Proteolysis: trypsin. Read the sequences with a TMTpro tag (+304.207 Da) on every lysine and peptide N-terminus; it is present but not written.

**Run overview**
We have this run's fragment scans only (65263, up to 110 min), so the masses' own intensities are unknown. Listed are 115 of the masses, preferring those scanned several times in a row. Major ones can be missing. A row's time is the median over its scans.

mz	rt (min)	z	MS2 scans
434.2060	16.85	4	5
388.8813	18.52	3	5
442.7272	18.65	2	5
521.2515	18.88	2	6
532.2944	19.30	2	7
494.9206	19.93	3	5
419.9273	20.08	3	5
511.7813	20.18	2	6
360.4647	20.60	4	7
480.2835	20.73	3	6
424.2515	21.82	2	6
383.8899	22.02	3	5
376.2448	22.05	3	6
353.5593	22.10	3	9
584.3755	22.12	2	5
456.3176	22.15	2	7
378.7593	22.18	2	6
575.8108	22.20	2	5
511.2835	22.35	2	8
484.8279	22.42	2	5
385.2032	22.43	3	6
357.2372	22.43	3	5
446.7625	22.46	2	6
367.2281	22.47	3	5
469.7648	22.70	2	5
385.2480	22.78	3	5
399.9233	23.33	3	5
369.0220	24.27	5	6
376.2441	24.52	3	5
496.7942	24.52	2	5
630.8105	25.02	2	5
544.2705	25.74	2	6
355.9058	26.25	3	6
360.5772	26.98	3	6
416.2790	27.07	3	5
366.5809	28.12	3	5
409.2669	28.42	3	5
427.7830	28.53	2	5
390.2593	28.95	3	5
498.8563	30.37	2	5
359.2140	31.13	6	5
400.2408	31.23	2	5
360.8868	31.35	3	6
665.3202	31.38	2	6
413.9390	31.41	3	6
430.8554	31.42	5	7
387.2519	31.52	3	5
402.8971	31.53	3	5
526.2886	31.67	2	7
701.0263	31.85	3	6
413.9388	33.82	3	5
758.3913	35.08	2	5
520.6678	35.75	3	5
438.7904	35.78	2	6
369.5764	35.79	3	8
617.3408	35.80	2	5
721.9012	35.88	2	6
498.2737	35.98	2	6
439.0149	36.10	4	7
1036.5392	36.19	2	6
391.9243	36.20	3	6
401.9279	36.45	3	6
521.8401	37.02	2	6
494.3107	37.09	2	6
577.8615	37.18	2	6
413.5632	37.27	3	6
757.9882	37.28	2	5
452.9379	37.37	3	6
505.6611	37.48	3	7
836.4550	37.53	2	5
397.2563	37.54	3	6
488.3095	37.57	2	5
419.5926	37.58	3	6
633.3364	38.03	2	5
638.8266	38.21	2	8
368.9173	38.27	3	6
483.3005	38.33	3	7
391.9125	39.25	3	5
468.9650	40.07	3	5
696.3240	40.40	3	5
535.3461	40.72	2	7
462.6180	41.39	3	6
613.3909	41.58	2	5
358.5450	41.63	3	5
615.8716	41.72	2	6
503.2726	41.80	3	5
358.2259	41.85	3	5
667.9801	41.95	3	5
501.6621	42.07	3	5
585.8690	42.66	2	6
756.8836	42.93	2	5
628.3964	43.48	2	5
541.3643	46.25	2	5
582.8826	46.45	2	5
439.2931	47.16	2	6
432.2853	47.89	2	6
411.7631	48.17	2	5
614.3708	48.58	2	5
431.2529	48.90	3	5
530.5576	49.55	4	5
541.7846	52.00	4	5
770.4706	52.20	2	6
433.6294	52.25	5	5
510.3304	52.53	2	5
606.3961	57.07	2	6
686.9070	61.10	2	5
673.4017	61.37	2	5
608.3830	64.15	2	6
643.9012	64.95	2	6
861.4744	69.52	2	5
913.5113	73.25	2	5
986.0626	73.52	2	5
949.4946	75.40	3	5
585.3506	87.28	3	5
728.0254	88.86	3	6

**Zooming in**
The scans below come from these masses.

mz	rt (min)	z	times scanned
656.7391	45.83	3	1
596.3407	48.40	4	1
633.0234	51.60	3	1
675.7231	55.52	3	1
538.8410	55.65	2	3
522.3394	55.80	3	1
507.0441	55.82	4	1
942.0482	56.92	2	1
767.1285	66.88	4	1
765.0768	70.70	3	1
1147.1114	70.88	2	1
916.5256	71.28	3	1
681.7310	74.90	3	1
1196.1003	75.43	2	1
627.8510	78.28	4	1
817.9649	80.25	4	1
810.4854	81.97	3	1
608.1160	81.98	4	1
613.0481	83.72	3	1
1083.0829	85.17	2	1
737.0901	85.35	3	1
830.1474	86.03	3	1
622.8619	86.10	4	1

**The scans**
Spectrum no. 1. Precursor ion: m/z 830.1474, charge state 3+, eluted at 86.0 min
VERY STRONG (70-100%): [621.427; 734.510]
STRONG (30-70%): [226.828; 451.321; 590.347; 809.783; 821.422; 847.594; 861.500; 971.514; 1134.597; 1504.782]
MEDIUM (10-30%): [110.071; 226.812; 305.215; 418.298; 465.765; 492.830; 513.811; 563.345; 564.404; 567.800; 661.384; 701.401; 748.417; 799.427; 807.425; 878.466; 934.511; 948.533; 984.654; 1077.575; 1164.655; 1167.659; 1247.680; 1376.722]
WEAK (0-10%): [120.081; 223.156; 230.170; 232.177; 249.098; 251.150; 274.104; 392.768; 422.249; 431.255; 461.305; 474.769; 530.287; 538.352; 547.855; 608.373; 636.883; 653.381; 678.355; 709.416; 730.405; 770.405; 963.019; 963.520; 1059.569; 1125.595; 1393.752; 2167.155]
Matched peaks: {"y1 +K": 451.321, "y2 +L": 564.404, "y3 +G": 621.427, "y4 +L": 734.510, "y5 +L": 847.594, "y6 +H": 984.654, "y6++": 492.830, "b1 +L": 418.298, "b3 +GD": 590.347, "b4 +A": 661.384, "b5 +S": 748.417, "b6 +L": 861.500, "b7 +S": 948.533, "b8 +E": 1077.575, "b9 +G": 1134.597, "b10 +L": 1247.680, "b11 +E": 1376.722, "b12 +Q": 1504.782, "b13++ +H": 821.422, "b15++ +LL": 934.511, "b16++ +G": 963.019, "b5-H2O": 730.405, "b8-H2O": 1059.569, "internal HL-CO": 223.156, "internal HL": 251.150, "internal DAS": 274.104, "Imm-H": 110.071, "cleaved tag": 305.215, "b16++ isotope": 963.520}
Candidate: LGDASLSEGLEQHLLGLK [99%]

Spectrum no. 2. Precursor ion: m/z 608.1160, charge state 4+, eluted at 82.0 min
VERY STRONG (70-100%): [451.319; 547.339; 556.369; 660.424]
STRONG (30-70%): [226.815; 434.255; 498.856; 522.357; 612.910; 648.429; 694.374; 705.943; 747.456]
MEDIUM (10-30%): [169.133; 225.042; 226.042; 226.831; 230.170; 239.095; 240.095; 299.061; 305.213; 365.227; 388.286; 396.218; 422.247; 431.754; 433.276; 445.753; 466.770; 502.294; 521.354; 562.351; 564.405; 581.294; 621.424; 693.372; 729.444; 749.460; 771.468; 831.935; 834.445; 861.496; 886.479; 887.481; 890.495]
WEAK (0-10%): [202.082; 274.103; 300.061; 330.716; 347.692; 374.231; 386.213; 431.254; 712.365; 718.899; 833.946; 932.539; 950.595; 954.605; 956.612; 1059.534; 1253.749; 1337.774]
Matched peaks: {"y1 +K": 451.319, "y2 +L": 564.405, "y3++ +K": 498.856, "y4++ +D": 556.369, "y5++ +I": 612.910, "y6++ +A": 648.429, "y7++ +D": 705.943, "y8++ +S": 749.460, "b1 +E": 434.255, "b2 +L": 547.339, "b3 +L": 660.424, "b4 +S": 747.456, "b5 +N": 861.496, "b6 +A": 932.539, "b4-H2O": 729.444, "internal SN": 202.082, "internal ASD": 274.103, "cleaved tag": 305.213}
Candidate: ELLSNASDAIDKLK [99%]

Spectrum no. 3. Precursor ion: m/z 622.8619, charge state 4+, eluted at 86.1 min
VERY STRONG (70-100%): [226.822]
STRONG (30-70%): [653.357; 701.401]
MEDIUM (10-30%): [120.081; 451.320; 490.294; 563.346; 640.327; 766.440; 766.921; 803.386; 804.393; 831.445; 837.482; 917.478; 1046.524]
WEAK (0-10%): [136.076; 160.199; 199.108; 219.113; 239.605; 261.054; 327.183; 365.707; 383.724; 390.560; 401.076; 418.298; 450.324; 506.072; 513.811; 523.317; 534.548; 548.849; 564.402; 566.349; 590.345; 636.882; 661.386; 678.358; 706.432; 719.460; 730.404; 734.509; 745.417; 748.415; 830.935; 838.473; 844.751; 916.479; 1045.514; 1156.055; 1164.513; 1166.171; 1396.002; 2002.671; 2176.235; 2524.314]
The same neutral mass as scan 1, in a different charge state and at about the same time. The peaks in common include scan 1's b1, b3, b4, b5, y1, y2 and y4.
Matched peaks: {"y1 +K": 451.320, "y2 +L": 564.402, "y4 +LG": 734.509, "y10++": 706.432, "b1 +L": 418.298, "b3 +GD": 590.345, "b4 +A": 661.386, "b5 +S": 748.415, "b5-H2O": 730.404}
Candidate: LGDASLSEGLEQHLLGLK [90%]

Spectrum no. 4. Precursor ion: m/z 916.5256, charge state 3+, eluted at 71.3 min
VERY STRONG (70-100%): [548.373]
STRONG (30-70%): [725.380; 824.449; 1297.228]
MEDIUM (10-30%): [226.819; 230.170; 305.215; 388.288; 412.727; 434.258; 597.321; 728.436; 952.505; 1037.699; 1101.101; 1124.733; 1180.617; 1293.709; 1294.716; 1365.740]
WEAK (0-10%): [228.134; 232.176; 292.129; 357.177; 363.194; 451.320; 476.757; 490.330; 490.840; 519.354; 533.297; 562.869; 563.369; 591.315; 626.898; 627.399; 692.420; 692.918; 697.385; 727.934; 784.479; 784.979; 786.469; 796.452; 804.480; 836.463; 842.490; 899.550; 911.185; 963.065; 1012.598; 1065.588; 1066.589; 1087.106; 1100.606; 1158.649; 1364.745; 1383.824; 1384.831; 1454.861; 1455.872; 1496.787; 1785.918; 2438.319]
Matched peaks: {"y1 +K": 451.320, "y2 +P": 548.373, "y3++ +K": 490.840, "y4 +G": 1037.699, "y4++": 519.354, "y5 +S": 1124.733, "y5++": 562.869, "y6++ +Q": 626.898, "y7 +M": 1383.824, "y7++": 692.420, "y8 +A": 1454.861, "y8++": 727.934, "y9++ +I": 784.479, "b1 +E": 434.258, "b2 +Y": 597.321, "b3 +Q": 725.380, "b4 +V": 824.449, "b5 +Q": 952.505, "b6 +L": 1065.588, "b7 +D": 1180.617, "b8 +I": 1293.709, "b9 +A": 1364.745, "b14++": 1100.606, "a3": 697.385, "a4": 796.452, "internal QV": 228.134, "internal YQ": 292.129, "internal QLD": 357.177, "internal GK": 490.330, "cleaved tag": 305.215, "y5++ isotope": 563.369, "y6++ isotope": 627.399, "y7++ isotope": 692.918, "y9++ isotope": 784.979, "b6 isotope": 1066.589, "b9 isotope": 1365.740, "y7 isotope": 1384.831}
Candidate: EYQVQLDIAMQSGKPK [99%]

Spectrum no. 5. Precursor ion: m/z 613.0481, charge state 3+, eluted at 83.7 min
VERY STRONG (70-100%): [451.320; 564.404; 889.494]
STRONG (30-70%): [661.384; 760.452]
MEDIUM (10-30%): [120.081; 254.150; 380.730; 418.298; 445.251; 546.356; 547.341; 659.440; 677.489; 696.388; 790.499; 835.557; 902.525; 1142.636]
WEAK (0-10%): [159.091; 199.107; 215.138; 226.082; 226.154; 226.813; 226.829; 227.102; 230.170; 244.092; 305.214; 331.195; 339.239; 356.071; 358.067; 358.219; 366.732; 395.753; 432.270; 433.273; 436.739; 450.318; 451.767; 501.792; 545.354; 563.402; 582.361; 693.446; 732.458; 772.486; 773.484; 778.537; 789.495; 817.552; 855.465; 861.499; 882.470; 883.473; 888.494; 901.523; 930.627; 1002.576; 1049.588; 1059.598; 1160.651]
Matched peaks: {"y1 +K": 451.320, "y2 +L": 564.404, "y3 +I": 677.489, "y4 +T": 778.537, "y5 +G": 835.557, "b1 +L": 418.298, "b2 +E": 547.341, "b3 +N": 661.384, "b4 +V": 760.452, "b5 +E": 889.494, "b6 +I": 1002.576, "b7 +G": 1059.598, "b8 +T": 1160.651, "y5-H2O": 817.552, "y6-H2O": 930.627, "b8-H2O": 1142.636, "a4": 732.458, "a5": 861.499, "internal TI": 215.138, "internal EN-H2O": 226.082, "internal EN": 244.092, "cleaved tag": 305.214}
Candidate: LENVEIGTILK [99%]
Probable co-eluting peptide: QLLNEFPELK/3 at m/z 613.70, with b2 546.356, b3 659.440, y3 693.446, b4 773.484, y4 790.499, b5 902.525, b6 1049.588

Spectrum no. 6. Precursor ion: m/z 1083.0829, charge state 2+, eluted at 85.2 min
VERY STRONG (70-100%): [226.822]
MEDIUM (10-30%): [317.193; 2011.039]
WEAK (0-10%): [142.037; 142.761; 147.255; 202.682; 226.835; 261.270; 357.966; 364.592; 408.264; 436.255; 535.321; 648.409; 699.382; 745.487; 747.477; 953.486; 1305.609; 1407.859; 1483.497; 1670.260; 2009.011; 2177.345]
Matched peaks: {"y3 +AAR": 317.193, "y7": 699.382, "y12": 1305.609, "b1 +M": 436.255, "b2 +V": 535.321, "b3 +L": 648.409, "b4 +V": 747.477, "a1": 408.264}
Candidate: MVLVLGQEYEGLPDAAR [90%]

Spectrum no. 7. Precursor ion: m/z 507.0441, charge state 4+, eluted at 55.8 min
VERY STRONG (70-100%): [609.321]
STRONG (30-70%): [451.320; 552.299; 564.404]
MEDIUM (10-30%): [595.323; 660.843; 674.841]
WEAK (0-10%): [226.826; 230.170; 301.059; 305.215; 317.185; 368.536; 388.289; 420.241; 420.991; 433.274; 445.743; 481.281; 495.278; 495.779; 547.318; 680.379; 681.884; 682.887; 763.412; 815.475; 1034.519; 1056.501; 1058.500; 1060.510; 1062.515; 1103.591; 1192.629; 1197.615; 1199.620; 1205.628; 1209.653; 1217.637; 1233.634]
Matched peaks: {"y1 +K": 451.320, "y2 +L": 564.404, "b4++": 445.743, "b5++ +V": 495.278, "b6 +N": 1103.591, "b6++": 552.299, "b6+++": 368.536, "b7 +N": 1217.637, "b7++": 609.321, "b8++ +M": 674.841, "b7-H2O": 1199.620, "cleaved tag": 305.215, "b5++ isotope": 495.779}
Candidate: HRYEVNNMLLK [99%]

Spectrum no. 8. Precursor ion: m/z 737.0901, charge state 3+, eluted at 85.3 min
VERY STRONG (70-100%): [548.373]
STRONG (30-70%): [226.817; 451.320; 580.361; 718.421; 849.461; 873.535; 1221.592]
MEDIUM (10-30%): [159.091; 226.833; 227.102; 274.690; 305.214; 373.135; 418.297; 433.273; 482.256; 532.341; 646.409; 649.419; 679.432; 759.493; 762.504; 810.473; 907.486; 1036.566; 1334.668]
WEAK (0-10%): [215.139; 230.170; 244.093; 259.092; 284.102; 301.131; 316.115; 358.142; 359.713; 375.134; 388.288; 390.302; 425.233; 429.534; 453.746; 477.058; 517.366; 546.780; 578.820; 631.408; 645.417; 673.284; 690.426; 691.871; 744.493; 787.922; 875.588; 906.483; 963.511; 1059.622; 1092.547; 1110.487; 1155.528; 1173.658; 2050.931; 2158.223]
Matched peaks: {"y1 +K": 451.320, "y2 +P": 548.373, "y2++": 274.690, "y3 +T": 649.419, "y4 +L": 762.504, "y5 +I": 875.588, "b1 +Q": 433.273, "b2 +V": 532.341, "b3 +W": 718.421, "b4 +M": 849.461, "b5 +G": 906.483, "b6 +G": 963.511, "b7 +E": 1092.547, "b8 +E": 1221.592, "b9 +L": 1334.668, "y3-H2O": 631.408, "y4-H2O": 744.493, "a3": 690.426, "internal LT": 215.139, "internal GGE": 244.093, "internal EE": 259.092, "internal GEE": 316.115, "internal GGEE": 373.135, "internal MGGE": 375.134, "Imm-W": 159.091, "cleaved tag": 305.214}
Candidate: QVWMGGEELILTPK [99%]
Probable co-eluting peptide: IVELNWNPEMVEK/3 at m/z 737.08, with b2 517.366, y2 580.361, b3 646.409, y3 679.432, b4 759.493, y4 810.473, b5 873.535, y6 1036.566, b6 1059.622, b7 1173.658

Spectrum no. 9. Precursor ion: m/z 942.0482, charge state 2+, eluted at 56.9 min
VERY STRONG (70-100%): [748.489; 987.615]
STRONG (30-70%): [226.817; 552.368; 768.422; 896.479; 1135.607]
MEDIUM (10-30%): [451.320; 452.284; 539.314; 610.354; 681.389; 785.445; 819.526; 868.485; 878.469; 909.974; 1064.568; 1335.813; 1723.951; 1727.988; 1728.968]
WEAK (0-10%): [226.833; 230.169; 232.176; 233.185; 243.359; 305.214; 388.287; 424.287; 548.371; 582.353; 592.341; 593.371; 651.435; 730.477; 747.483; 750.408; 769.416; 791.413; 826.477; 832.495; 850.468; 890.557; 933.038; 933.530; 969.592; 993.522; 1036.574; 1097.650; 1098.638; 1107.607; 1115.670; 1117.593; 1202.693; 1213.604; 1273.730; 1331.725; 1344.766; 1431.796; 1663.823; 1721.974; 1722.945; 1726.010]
Matched peaks: {"y1 +K": 451.320, "y2 +T": 552.368, "y3 +V": 651.435, "y4 +P": 748.489, "y5 +A": 819.526, "y6 +A": 890.557, "y7 +P": 987.615, "y8 +Q": 1115.670, "y9 +S": 1202.693, "y10 +A": 1273.730, "y11 +A": 1344.766, "b1 +F": 452.284, "b2 +S": 539.314, "b3 +A": 610.354, "b4 +A": 681.389, "b5 +S": 768.422, "b6 +Q": 896.479, "b7 +P": 993.522, "b8 +A": 1064.568, "b9 +A": 1135.607, "b11 +PV": 1331.725, "y4-H2O": 730.477, "y8-NH3": 1098.638, "b3-H2O": 592.341, "b5-H2O": 750.408, "b6-H2O": 878.469, "b9-H2O": 1117.593, "a1": 424.287, "a3": 582.353, "a6": 868.485, "a8": 1036.574, "a9": 1107.607, "prec-H2O++": 933.038, "prec-NH3++": 933.530, "cleaved tag": 305.214}
Candidate: FSAASQPAAPVTK [99%]

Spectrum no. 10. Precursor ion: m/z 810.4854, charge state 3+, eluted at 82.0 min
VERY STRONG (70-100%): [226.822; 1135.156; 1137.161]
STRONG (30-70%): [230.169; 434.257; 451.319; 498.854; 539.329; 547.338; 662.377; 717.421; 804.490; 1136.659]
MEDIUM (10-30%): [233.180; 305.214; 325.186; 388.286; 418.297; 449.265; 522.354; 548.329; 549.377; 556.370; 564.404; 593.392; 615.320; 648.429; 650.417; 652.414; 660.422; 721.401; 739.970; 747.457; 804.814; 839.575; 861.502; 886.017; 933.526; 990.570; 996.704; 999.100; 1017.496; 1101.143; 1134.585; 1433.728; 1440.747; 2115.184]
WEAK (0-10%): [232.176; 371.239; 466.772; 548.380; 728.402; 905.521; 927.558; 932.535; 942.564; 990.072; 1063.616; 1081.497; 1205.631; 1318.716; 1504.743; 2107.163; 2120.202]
Same neutral mass as scan 2, at another charge and at about the same time. Shared peaks include that scan's b4, b5, b6, y1, y2, y3++, y4++ and y6++.
Matched peaks: {"y1 +K": 451.319, "y2 +L": 564.404, "y3 +K": 996.704, "y3++": 498.854, "y4++ +D": 556.370, "y6++ +AI": 648.429, "b1 +E": 434.257, "b2 +L": 547.338, "b3 +L": 660.422, "b4 +S": 747.457, "b5 +N": 861.502, "b6 +A": 932.535, "b8 +SD": 1134.585, "b9 +A": 1205.631, "b10 +I": 1318.716, "b12++ +DK": 933.526, "b13++ +L": 990.072, "prec-NH3+++": 804.814, "cleaved tag": 305.214}
Candidate: ELLSNASDAIDKLK [99%]

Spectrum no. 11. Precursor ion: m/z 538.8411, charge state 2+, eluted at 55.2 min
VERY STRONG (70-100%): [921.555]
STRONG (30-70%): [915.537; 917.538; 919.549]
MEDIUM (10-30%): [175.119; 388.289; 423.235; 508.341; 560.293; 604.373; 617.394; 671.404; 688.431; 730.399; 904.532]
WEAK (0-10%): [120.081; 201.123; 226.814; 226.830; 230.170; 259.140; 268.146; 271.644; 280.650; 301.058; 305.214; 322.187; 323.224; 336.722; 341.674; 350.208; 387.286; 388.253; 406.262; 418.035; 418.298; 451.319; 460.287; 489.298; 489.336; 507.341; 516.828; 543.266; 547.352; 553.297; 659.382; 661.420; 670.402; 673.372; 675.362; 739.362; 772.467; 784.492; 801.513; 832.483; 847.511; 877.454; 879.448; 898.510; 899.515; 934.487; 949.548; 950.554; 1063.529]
Matched peaks: {"y1 +R": 175.119, "y4 +ALT": 460.287, "y6 +AQ": 659.382, "b1 +L": 418.298, "b2 +A": 489.336, "b3 +Q": 617.394, "b4 +A": 688.431, "b5 +L": 801.513, "y2-NH3": 259.140, "b4-NH3": 671.404, "b5-NH3": 784.492, "cleaved tag": 305.214}
Candidate: LAQALTR [80%]
Probable co-eluting peptide: TM(ox)EGFGIHTFR/3 at m/z 539.28, with y2 322.187, y3 423.235, b2 553.297, y4 560.293, y6 730.399, b4 739.362, y8 934.487, y9 1063.529

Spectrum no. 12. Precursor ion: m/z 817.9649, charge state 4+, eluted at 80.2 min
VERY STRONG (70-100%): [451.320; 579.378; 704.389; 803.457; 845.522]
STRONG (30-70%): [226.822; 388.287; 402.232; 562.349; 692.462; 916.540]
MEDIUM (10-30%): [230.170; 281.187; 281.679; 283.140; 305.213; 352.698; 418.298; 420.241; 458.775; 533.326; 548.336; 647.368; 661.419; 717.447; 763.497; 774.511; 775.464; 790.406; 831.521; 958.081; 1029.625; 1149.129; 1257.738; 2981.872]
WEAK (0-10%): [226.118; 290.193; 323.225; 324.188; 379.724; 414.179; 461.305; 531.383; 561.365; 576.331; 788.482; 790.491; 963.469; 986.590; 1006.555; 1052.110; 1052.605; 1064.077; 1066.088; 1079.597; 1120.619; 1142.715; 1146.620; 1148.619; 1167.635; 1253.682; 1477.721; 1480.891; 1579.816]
Matched peaks: {"y1 +K": 451.320, "y2 +Q": 579.378, "y2++": 290.193, "y3 +L": 692.462, "y4 +A": 763.497, "y7 +SND": 1079.597, "y12": 1579.816, "y12++": 790.406, "y13++ +K": 1006.555, "y14++ +D": 1064.077, "y15++ +L": 1120.619, "b1 +D": 420.241, "b2 +I": 533.326, "b3 +N": 647.368, "b4 +G": 704.389, "b5 +V": 803.457, "b6 +L": 916.540, "b7 +L": 1029.625, "b8 +L": 1142.715, "b9 +D": 1257.738, "b10++ +K": 845.522, "b12++ +PQ": 958.081, "b13++ +G": 986.590, "b14++ +M": 1052.110, "b18++": 1253.682, "y2-H2O": 561.365, "y2-NH3": 562.349, "y2-NH3++": 281.679, "y8-H2O": 1148.619, "a5": 775.464, "internal PQ": 226.118, "internal PQG": 283.140, "internal PQGM": 414.179, "internal DK": 548.336, "internal LDK": 661.419, "cleaved tag": 305.213, "b14++ isotope": 1052.605}
Candidate: DINGVLLLDKPQGMSSNDALQK [99%]

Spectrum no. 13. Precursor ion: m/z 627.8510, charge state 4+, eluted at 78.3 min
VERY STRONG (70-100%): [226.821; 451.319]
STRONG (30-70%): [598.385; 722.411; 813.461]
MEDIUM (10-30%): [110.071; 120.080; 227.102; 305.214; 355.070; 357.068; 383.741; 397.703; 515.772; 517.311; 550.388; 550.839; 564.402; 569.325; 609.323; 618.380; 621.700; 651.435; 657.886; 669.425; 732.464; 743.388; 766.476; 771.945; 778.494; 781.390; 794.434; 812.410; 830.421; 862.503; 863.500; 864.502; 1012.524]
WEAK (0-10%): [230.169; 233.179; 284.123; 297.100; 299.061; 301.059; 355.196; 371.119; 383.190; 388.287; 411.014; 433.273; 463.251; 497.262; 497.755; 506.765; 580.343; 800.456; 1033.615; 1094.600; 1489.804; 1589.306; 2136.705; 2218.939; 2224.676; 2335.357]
Matched peaks: {"y1 +K": 451.319, "y2 +V": 550.388, "y3 +T": 651.435, "y7": 1033.615, "y7++": 517.311, "b2 +TY": 569.325, "b4 +SS": 743.388, "b5 +S": 830.421, "y11-NH3++": 657.886, "b5-H2O": 812.410, "b7-H2O": 1012.524, "internal PEG": 284.123, "internal PEGV": 383.190, "Imm-F": 120.080, "cleaved tag": 305.214}
Candidate: TYSSSLSFAGVAPEGVTVK [90%]

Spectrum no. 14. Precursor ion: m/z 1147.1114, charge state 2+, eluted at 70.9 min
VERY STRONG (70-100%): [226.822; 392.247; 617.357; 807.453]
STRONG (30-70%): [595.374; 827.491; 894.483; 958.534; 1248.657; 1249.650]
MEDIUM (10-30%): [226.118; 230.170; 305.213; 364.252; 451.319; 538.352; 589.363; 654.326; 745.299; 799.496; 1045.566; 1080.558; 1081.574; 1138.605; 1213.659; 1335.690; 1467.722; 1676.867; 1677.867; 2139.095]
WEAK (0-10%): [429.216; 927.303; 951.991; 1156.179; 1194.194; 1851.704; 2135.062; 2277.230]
Matched peaks: {"y1 +K": 451.319, "y2 +S": 538.352, "y3 +G": 595.374, "y5 +PD": 807.453, "y6 +S": 894.483, "y7 +W": 1080.558, "y9 +PA": 1248.657, "y10 +S": 1335.690, "y13 +PLM": 1676.867, "b1 +S": 392.247, "b3 +PQ": 617.357, "b5 +PL": 827.491, "b6 +M": 958.534, "b7 +S": 1045.566, "b9 +PA": 1213.659, "a1": 364.252, "a3": 589.363, "a5": 799.496, "prec-NH3++": 1138.605, "internal PQ": 226.118, "internal PLMS": 429.216, "internal PQPLMS": 654.326, "cleaved tag": 305.213, "y9 isotope": 1249.650, "y13 isotope": 1677.867}
Candidate: SPQPLMSPAWSPDGSK [99%]

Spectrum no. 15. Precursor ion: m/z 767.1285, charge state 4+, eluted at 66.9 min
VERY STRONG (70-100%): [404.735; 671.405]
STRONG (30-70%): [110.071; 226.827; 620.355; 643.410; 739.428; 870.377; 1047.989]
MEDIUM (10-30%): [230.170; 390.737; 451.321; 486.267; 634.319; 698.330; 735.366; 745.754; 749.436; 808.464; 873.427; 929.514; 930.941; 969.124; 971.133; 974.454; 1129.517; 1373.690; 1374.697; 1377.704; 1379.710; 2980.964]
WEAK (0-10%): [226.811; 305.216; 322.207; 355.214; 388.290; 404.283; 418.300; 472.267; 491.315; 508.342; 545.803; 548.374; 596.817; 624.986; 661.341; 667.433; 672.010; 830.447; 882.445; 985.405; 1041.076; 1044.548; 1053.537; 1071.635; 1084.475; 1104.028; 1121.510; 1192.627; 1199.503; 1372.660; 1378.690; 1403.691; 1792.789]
Matched peaks: {"y5": 698.330, "y7 +GD": 870.377, "y8 +D": 985.405, "y9 +V": 1084.475, "y10 +D": 1199.503, "y12++ +NK": 873.427, "y13++ +D": 930.941, "y14++ +S": 974.454, "y15++ +F": 1047.989, "y16++ +Y": 1129.517, "b1 +V": 404.283, "b4 +D(-h2o)GL": 671.405, "b5 +H": 808.464, "b5++": 404.735, "b6++ +Y": 486.267, "b12+++": 661.341, "a4": 643.410, "Imm-H": 110.071, "cleaved tag": 305.216}
Candidate: VD(-h2o)GLHYFSDNKDVDGDQTYMR [85%]

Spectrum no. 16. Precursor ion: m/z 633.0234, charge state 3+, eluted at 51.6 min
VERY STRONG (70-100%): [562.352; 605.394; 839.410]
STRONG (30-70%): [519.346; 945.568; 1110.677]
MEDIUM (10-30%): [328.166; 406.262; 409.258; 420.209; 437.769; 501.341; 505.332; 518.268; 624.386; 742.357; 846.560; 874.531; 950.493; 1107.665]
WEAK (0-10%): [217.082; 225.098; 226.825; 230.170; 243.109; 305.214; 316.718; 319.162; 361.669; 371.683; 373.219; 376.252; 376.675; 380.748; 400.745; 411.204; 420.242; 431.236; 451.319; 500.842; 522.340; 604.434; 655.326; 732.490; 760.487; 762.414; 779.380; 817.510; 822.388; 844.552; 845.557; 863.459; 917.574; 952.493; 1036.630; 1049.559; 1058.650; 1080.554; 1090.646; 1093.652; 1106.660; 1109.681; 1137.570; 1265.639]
Matched peaks: {"y5": 431.236, "y6 +S": 518.268, "y7 +H": 655.326, "y7++": 328.166, "y8 +S": 742.357, "y8++": 371.683, "y9 +P": 839.410, "y9++": 420.209, "y10 +I": 952.493, "y12 +GA": 1080.554, "y13 +G": 1137.570, "y14 +Q": 1265.639, "b1 +T": 406.262, "b2 +L": 519.346, "b4 +LQ": 760.487, "b5 +G": 817.510, "b6 +G": 874.531, "b7 +A": 945.568, "b8 +I": 1058.650, "y7-H2O++": 319.162, "y9-NH3": 822.388, "y9-H2O++": 411.204, "a3": 604.434, "a4": 732.490, "a7": 917.574, "internal SH": 225.098, "internal QGG": 243.109, "cleaved tag": 305.214}
Candidate: TLLQGGAIPSHSAGGAR [99%]

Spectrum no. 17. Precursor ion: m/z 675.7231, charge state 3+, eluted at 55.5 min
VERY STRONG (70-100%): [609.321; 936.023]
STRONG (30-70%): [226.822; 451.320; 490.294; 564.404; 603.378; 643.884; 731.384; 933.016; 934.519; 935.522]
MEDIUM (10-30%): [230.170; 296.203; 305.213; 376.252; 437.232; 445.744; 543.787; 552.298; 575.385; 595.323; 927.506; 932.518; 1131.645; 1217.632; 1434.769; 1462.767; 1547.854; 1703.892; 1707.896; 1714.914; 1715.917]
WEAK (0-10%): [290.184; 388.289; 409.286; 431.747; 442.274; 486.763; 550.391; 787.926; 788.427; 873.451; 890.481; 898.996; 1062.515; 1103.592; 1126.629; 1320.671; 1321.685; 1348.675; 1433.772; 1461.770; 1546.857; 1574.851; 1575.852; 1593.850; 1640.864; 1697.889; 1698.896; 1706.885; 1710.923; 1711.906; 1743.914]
Same neutral mass as scan 7, in a different charge state and at about the same time. Shared peaks include that scan's b4++, b6, b6++, b7, b7++, y1 and y2.
Matched peaks: {"y1 +K": 451.320, "y2 +L": 564.404, "b1 +H": 442.274, "b4 +RYE": 890.481, "b4++": 445.744, "b6 +VN": 1103.592, "b6++": 552.298, "b7 +N": 1217.632, "b7++": 609.321, "b8 +M": 1348.675, "b9 +L": 1461.770, "b9++": 731.384, "b10 +L": 1574.851, "b10++": 787.926, "b4-NH3": 873.451, "b4-NH3++": 437.232, "b5-NH3++": 486.763, "b6-NH3++": 543.787, "a9": 1433.772, "a10": 1546.857, "cleaved tag": 305.213, "b10++ isotope": 788.427, "a9 isotope": 1434.769, "b9 isotope": 1462.767, "a10 isotope": 1547.854, "b10 isotope": 1575.852}
Candidate: HRYEVNNMLLK [99%]

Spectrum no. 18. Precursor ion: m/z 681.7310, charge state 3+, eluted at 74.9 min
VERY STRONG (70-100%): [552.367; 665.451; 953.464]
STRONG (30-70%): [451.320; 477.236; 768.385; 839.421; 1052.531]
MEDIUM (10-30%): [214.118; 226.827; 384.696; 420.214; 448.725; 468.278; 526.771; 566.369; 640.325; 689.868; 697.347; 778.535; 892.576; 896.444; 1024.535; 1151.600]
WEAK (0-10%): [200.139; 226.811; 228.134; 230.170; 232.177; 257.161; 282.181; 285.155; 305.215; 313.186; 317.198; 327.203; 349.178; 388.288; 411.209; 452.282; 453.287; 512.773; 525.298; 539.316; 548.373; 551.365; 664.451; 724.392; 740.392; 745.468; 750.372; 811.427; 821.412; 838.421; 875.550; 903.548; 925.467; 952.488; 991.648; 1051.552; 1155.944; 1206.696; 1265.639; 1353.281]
Matched peaks: {"y1 +K": 451.320, "y2 +T": 552.367, "y3 +I": 665.451, "y4 +I": 778.535, "y5 +N": 892.576, "y6 +V": 991.648, "b1 +Y": 468.278, "b2 +G": 525.298, "b3 +N(deam)": 640.325, "b4 +G": 697.347, "b5 +A": 768.385, "b6 +A": 839.421, "b7 +G": 896.444, "b8 +G": 953.464, "b9 +V": 1052.531, "b10 +V": 1151.600, "b11 +N": 1265.639, "y5-NH3": 875.550, "b5-H2O": 750.372, "b6-H2O": 821.412, "a5": 740.392, "a6": 811.427, "a8": 925.467, "a9": 1024.535, "internal NI-CO": 200.139, "internal VN": 214.118, "internal NI": 228.134, "internal AGGV": 285.155, "internal VVN": 313.186, "internal VNI": 327.203, "cleaved tag": 305.215}
Candidate: YGN(deam)GAAGGVVNIITK [99%]

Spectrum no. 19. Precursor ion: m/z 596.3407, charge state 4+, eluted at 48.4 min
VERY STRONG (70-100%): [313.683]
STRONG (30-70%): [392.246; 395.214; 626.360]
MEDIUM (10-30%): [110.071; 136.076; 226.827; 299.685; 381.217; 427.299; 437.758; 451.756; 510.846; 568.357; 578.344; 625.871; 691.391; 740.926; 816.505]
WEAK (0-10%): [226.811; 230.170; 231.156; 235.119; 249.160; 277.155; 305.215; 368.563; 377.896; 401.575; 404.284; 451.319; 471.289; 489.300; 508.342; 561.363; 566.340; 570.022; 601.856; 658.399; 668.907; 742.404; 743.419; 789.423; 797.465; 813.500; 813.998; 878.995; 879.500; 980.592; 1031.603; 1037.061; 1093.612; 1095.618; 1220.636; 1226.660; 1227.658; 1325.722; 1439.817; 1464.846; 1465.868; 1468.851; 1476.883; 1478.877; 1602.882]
Matched peaks: {"y3++ +KKH": 510.846, "y4++ +D": 568.357, "y5++ +N(deam)": 625.871, "y6++ +M": 691.391, "y7++ +V": 740.926, "y8++ +I": 797.465, "y9++ +Y": 878.995, "b1 +S": 392.246, "b2 +P": 489.300, "b3 +H": 626.360, "b3++": 313.683, "b4 +Y": 789.423, "b4++": 395.214, "b5++ +I": 451.756, "b2-H2O": 471.289, "internal PH": 235.119, "internal YI-CO": 249.160, "internal YI": 277.155, "Imm-H": 110.071, "Imm-Y": 136.076, "cleaved tag": 305.215, "y9++ isotope": 879.500}
Candidate: SPHYIVMN(deam)DKKH [99%]

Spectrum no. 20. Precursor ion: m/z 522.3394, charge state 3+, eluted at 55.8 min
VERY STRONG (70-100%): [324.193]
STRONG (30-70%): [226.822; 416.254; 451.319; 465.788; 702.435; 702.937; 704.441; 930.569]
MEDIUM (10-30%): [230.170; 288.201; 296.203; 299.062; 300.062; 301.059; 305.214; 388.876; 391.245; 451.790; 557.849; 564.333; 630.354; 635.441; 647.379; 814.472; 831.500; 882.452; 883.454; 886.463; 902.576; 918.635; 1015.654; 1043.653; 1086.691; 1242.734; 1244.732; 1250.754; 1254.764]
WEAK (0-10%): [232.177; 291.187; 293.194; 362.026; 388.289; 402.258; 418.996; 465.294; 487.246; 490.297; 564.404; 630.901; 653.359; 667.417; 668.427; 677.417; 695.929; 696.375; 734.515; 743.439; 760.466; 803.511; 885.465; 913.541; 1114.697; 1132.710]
Matched peaks: {"y1 +K": 451.319, "y3 +IA": 635.441, "y4 +V": 734.515, "y6 +IA": 918.635, "b3 +RAD": 647.379, "b3++": 324.193, "b4 +I": 760.466, "b5 +A": 831.500, "b5++": 416.254, "b6 +V": 930.569, "b6++": 465.788, "b7 +I": 1043.653, "b8 +A": 1114.697, "b8++": 557.849, "y7-H2O": 1015.654, "y8-H2O": 1086.691, "b3-NH3": 630.354, "b4-NH3": 743.439, "b5-NH3": 814.472, "b6-NH3": 913.541, "a5": 803.511, "a6": 902.576, "cleaved tag": 305.214}
Candidate: RADIAVIAK [99%]

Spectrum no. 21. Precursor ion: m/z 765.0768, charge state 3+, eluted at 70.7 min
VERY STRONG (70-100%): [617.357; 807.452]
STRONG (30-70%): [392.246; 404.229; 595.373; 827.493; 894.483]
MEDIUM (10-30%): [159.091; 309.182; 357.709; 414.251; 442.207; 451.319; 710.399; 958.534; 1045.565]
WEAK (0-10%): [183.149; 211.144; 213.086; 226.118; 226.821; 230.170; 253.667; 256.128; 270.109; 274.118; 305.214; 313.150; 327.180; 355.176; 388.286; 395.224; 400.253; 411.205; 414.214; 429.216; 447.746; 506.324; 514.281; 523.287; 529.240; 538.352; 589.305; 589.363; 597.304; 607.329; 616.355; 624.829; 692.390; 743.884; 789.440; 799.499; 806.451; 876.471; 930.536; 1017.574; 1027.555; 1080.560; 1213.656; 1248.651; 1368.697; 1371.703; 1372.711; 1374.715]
Same neutral mass as scan 14, at another charge and at about the same time. The peaks in common include scan 14's b9, y1, y2, y3, y5, y6, y7 and y9.
Matched peaks: {"y1 +K": 451.319, "y2 +S": 538.352, "y3 +G": 595.373, "y4 +D": 710.399, "y5 +P": 807.452, "y5++": 404.229, "y6 +S": 894.483, "y6++": 447.746, "y7 +W": 1080.560, "y9 +PA": 1248.651, "y9++": 624.829, "b1 +S": 392.246, "b3 +PQ": 617.357, "b5 +PL": 827.493, "b6 +M": 958.534, "b7 +S": 1045.565, "b9 +PA": 1213.656, "y4-H2O": 692.390, "y5-H2O": 789.440, "y5-H2O++": 395.224, "y6-H2O": 876.471, "b7-H2O": 1027.555, "a3": 589.363, "a5": 799.499, "a6": 930.536, "a7": 1017.574, "internal PL-CO": 183.149, "internal PL": 211.144, "internal PD": 213.086, "internal PQ": 226.118, "internal SPA": 256.128, "internal PDG": 270.109, "internal WS": 274.118, "internal PAW": 355.176, "internal PLMS": 429.216, "internal SPAW": 442.207, "internal PLMSPA": 597.304, "Imm-W": 159.091, "cleaved tag": 305.214}
Candidate: SPQPLMSPAWSPDGSK [99%]

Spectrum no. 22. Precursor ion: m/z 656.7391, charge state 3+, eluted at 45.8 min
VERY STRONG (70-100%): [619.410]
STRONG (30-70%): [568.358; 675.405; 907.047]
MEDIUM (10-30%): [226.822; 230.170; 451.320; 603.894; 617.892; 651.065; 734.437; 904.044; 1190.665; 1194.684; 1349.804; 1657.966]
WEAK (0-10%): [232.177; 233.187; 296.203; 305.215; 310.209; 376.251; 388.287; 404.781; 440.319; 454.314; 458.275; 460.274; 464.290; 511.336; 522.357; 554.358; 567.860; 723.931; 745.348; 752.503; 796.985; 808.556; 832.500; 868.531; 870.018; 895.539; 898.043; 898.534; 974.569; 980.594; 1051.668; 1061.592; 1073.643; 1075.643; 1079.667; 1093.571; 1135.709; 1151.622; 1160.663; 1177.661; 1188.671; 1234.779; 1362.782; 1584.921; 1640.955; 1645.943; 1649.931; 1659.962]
Matched peaks: {"y1 +K": 451.320, "y2 +A": 522.357, "y3 +P": 619.410, "y3++": 310.209, "y4 +D": 734.437, "y7 +NNV": 1061.592, "y8 +V": 1160.663, "y9++ +K": 796.985, "b1 +A": 376.251, "b2 +K": 808.556, "b2++": 404.781, "b3++ +V": 454.314, "b4++ +N": 511.336, "b5 +N": 1135.709, "b5++": 568.358, "b6 +V": 1234.779, "b6++": 617.892, "b7 +D": 1349.804, "b7++": 675.405, "b8++ +P": 723.931, "prec-NH3+++": 651.065, "cleaved tag": 305.215}
Candidate: AKVNNVDPAK [99%]

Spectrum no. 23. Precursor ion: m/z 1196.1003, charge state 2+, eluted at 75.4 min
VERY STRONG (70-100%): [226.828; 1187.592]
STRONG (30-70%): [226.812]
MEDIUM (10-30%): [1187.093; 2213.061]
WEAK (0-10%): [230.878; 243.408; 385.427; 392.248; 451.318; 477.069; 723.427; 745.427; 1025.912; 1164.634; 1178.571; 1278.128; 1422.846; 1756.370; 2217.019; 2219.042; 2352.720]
Matched peaks: none
Candidate: unidentified

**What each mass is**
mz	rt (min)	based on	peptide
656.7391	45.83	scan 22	AKVNNVDPAK
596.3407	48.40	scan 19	SPHYIVMN(deam)DKKH
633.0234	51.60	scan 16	TLLQGGAIPSHSAGGAR
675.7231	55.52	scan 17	HRYEVNNMLLK
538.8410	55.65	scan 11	LAQALTR (uncertain)
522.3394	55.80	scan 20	RADIAVIAK
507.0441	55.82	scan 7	HRYEVNNMLLK
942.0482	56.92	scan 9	FSAASQPAAPVTK
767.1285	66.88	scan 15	VD(-h2o)GLHYFSDNKDVDGDQTYMR
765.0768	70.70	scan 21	SPQPLMSPAWSPDGSK
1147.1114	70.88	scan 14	SPQPLMSPAWSPDGSK
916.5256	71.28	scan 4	EYQVQLDIAMQSGKPK
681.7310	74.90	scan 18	YGN(deam)GAAGGVVNIITK
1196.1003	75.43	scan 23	no label
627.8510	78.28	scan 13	TYSSSLSFAGVAPEGVTVK
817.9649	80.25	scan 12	DINGVLLLDKPQGMSSNDALQK
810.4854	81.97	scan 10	ELLSNASDAIDKLK
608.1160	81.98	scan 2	ELLSNASDAIDKLK
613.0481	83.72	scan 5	LENVEIGTILK
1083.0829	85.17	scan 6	MVLVLGQEYEGLPDAAR
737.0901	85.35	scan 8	QVWMGGEELILTPK
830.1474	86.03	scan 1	LGDASLSEGLEQHLLGLK
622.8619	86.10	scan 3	LGDASLSEGLEQHLLGLK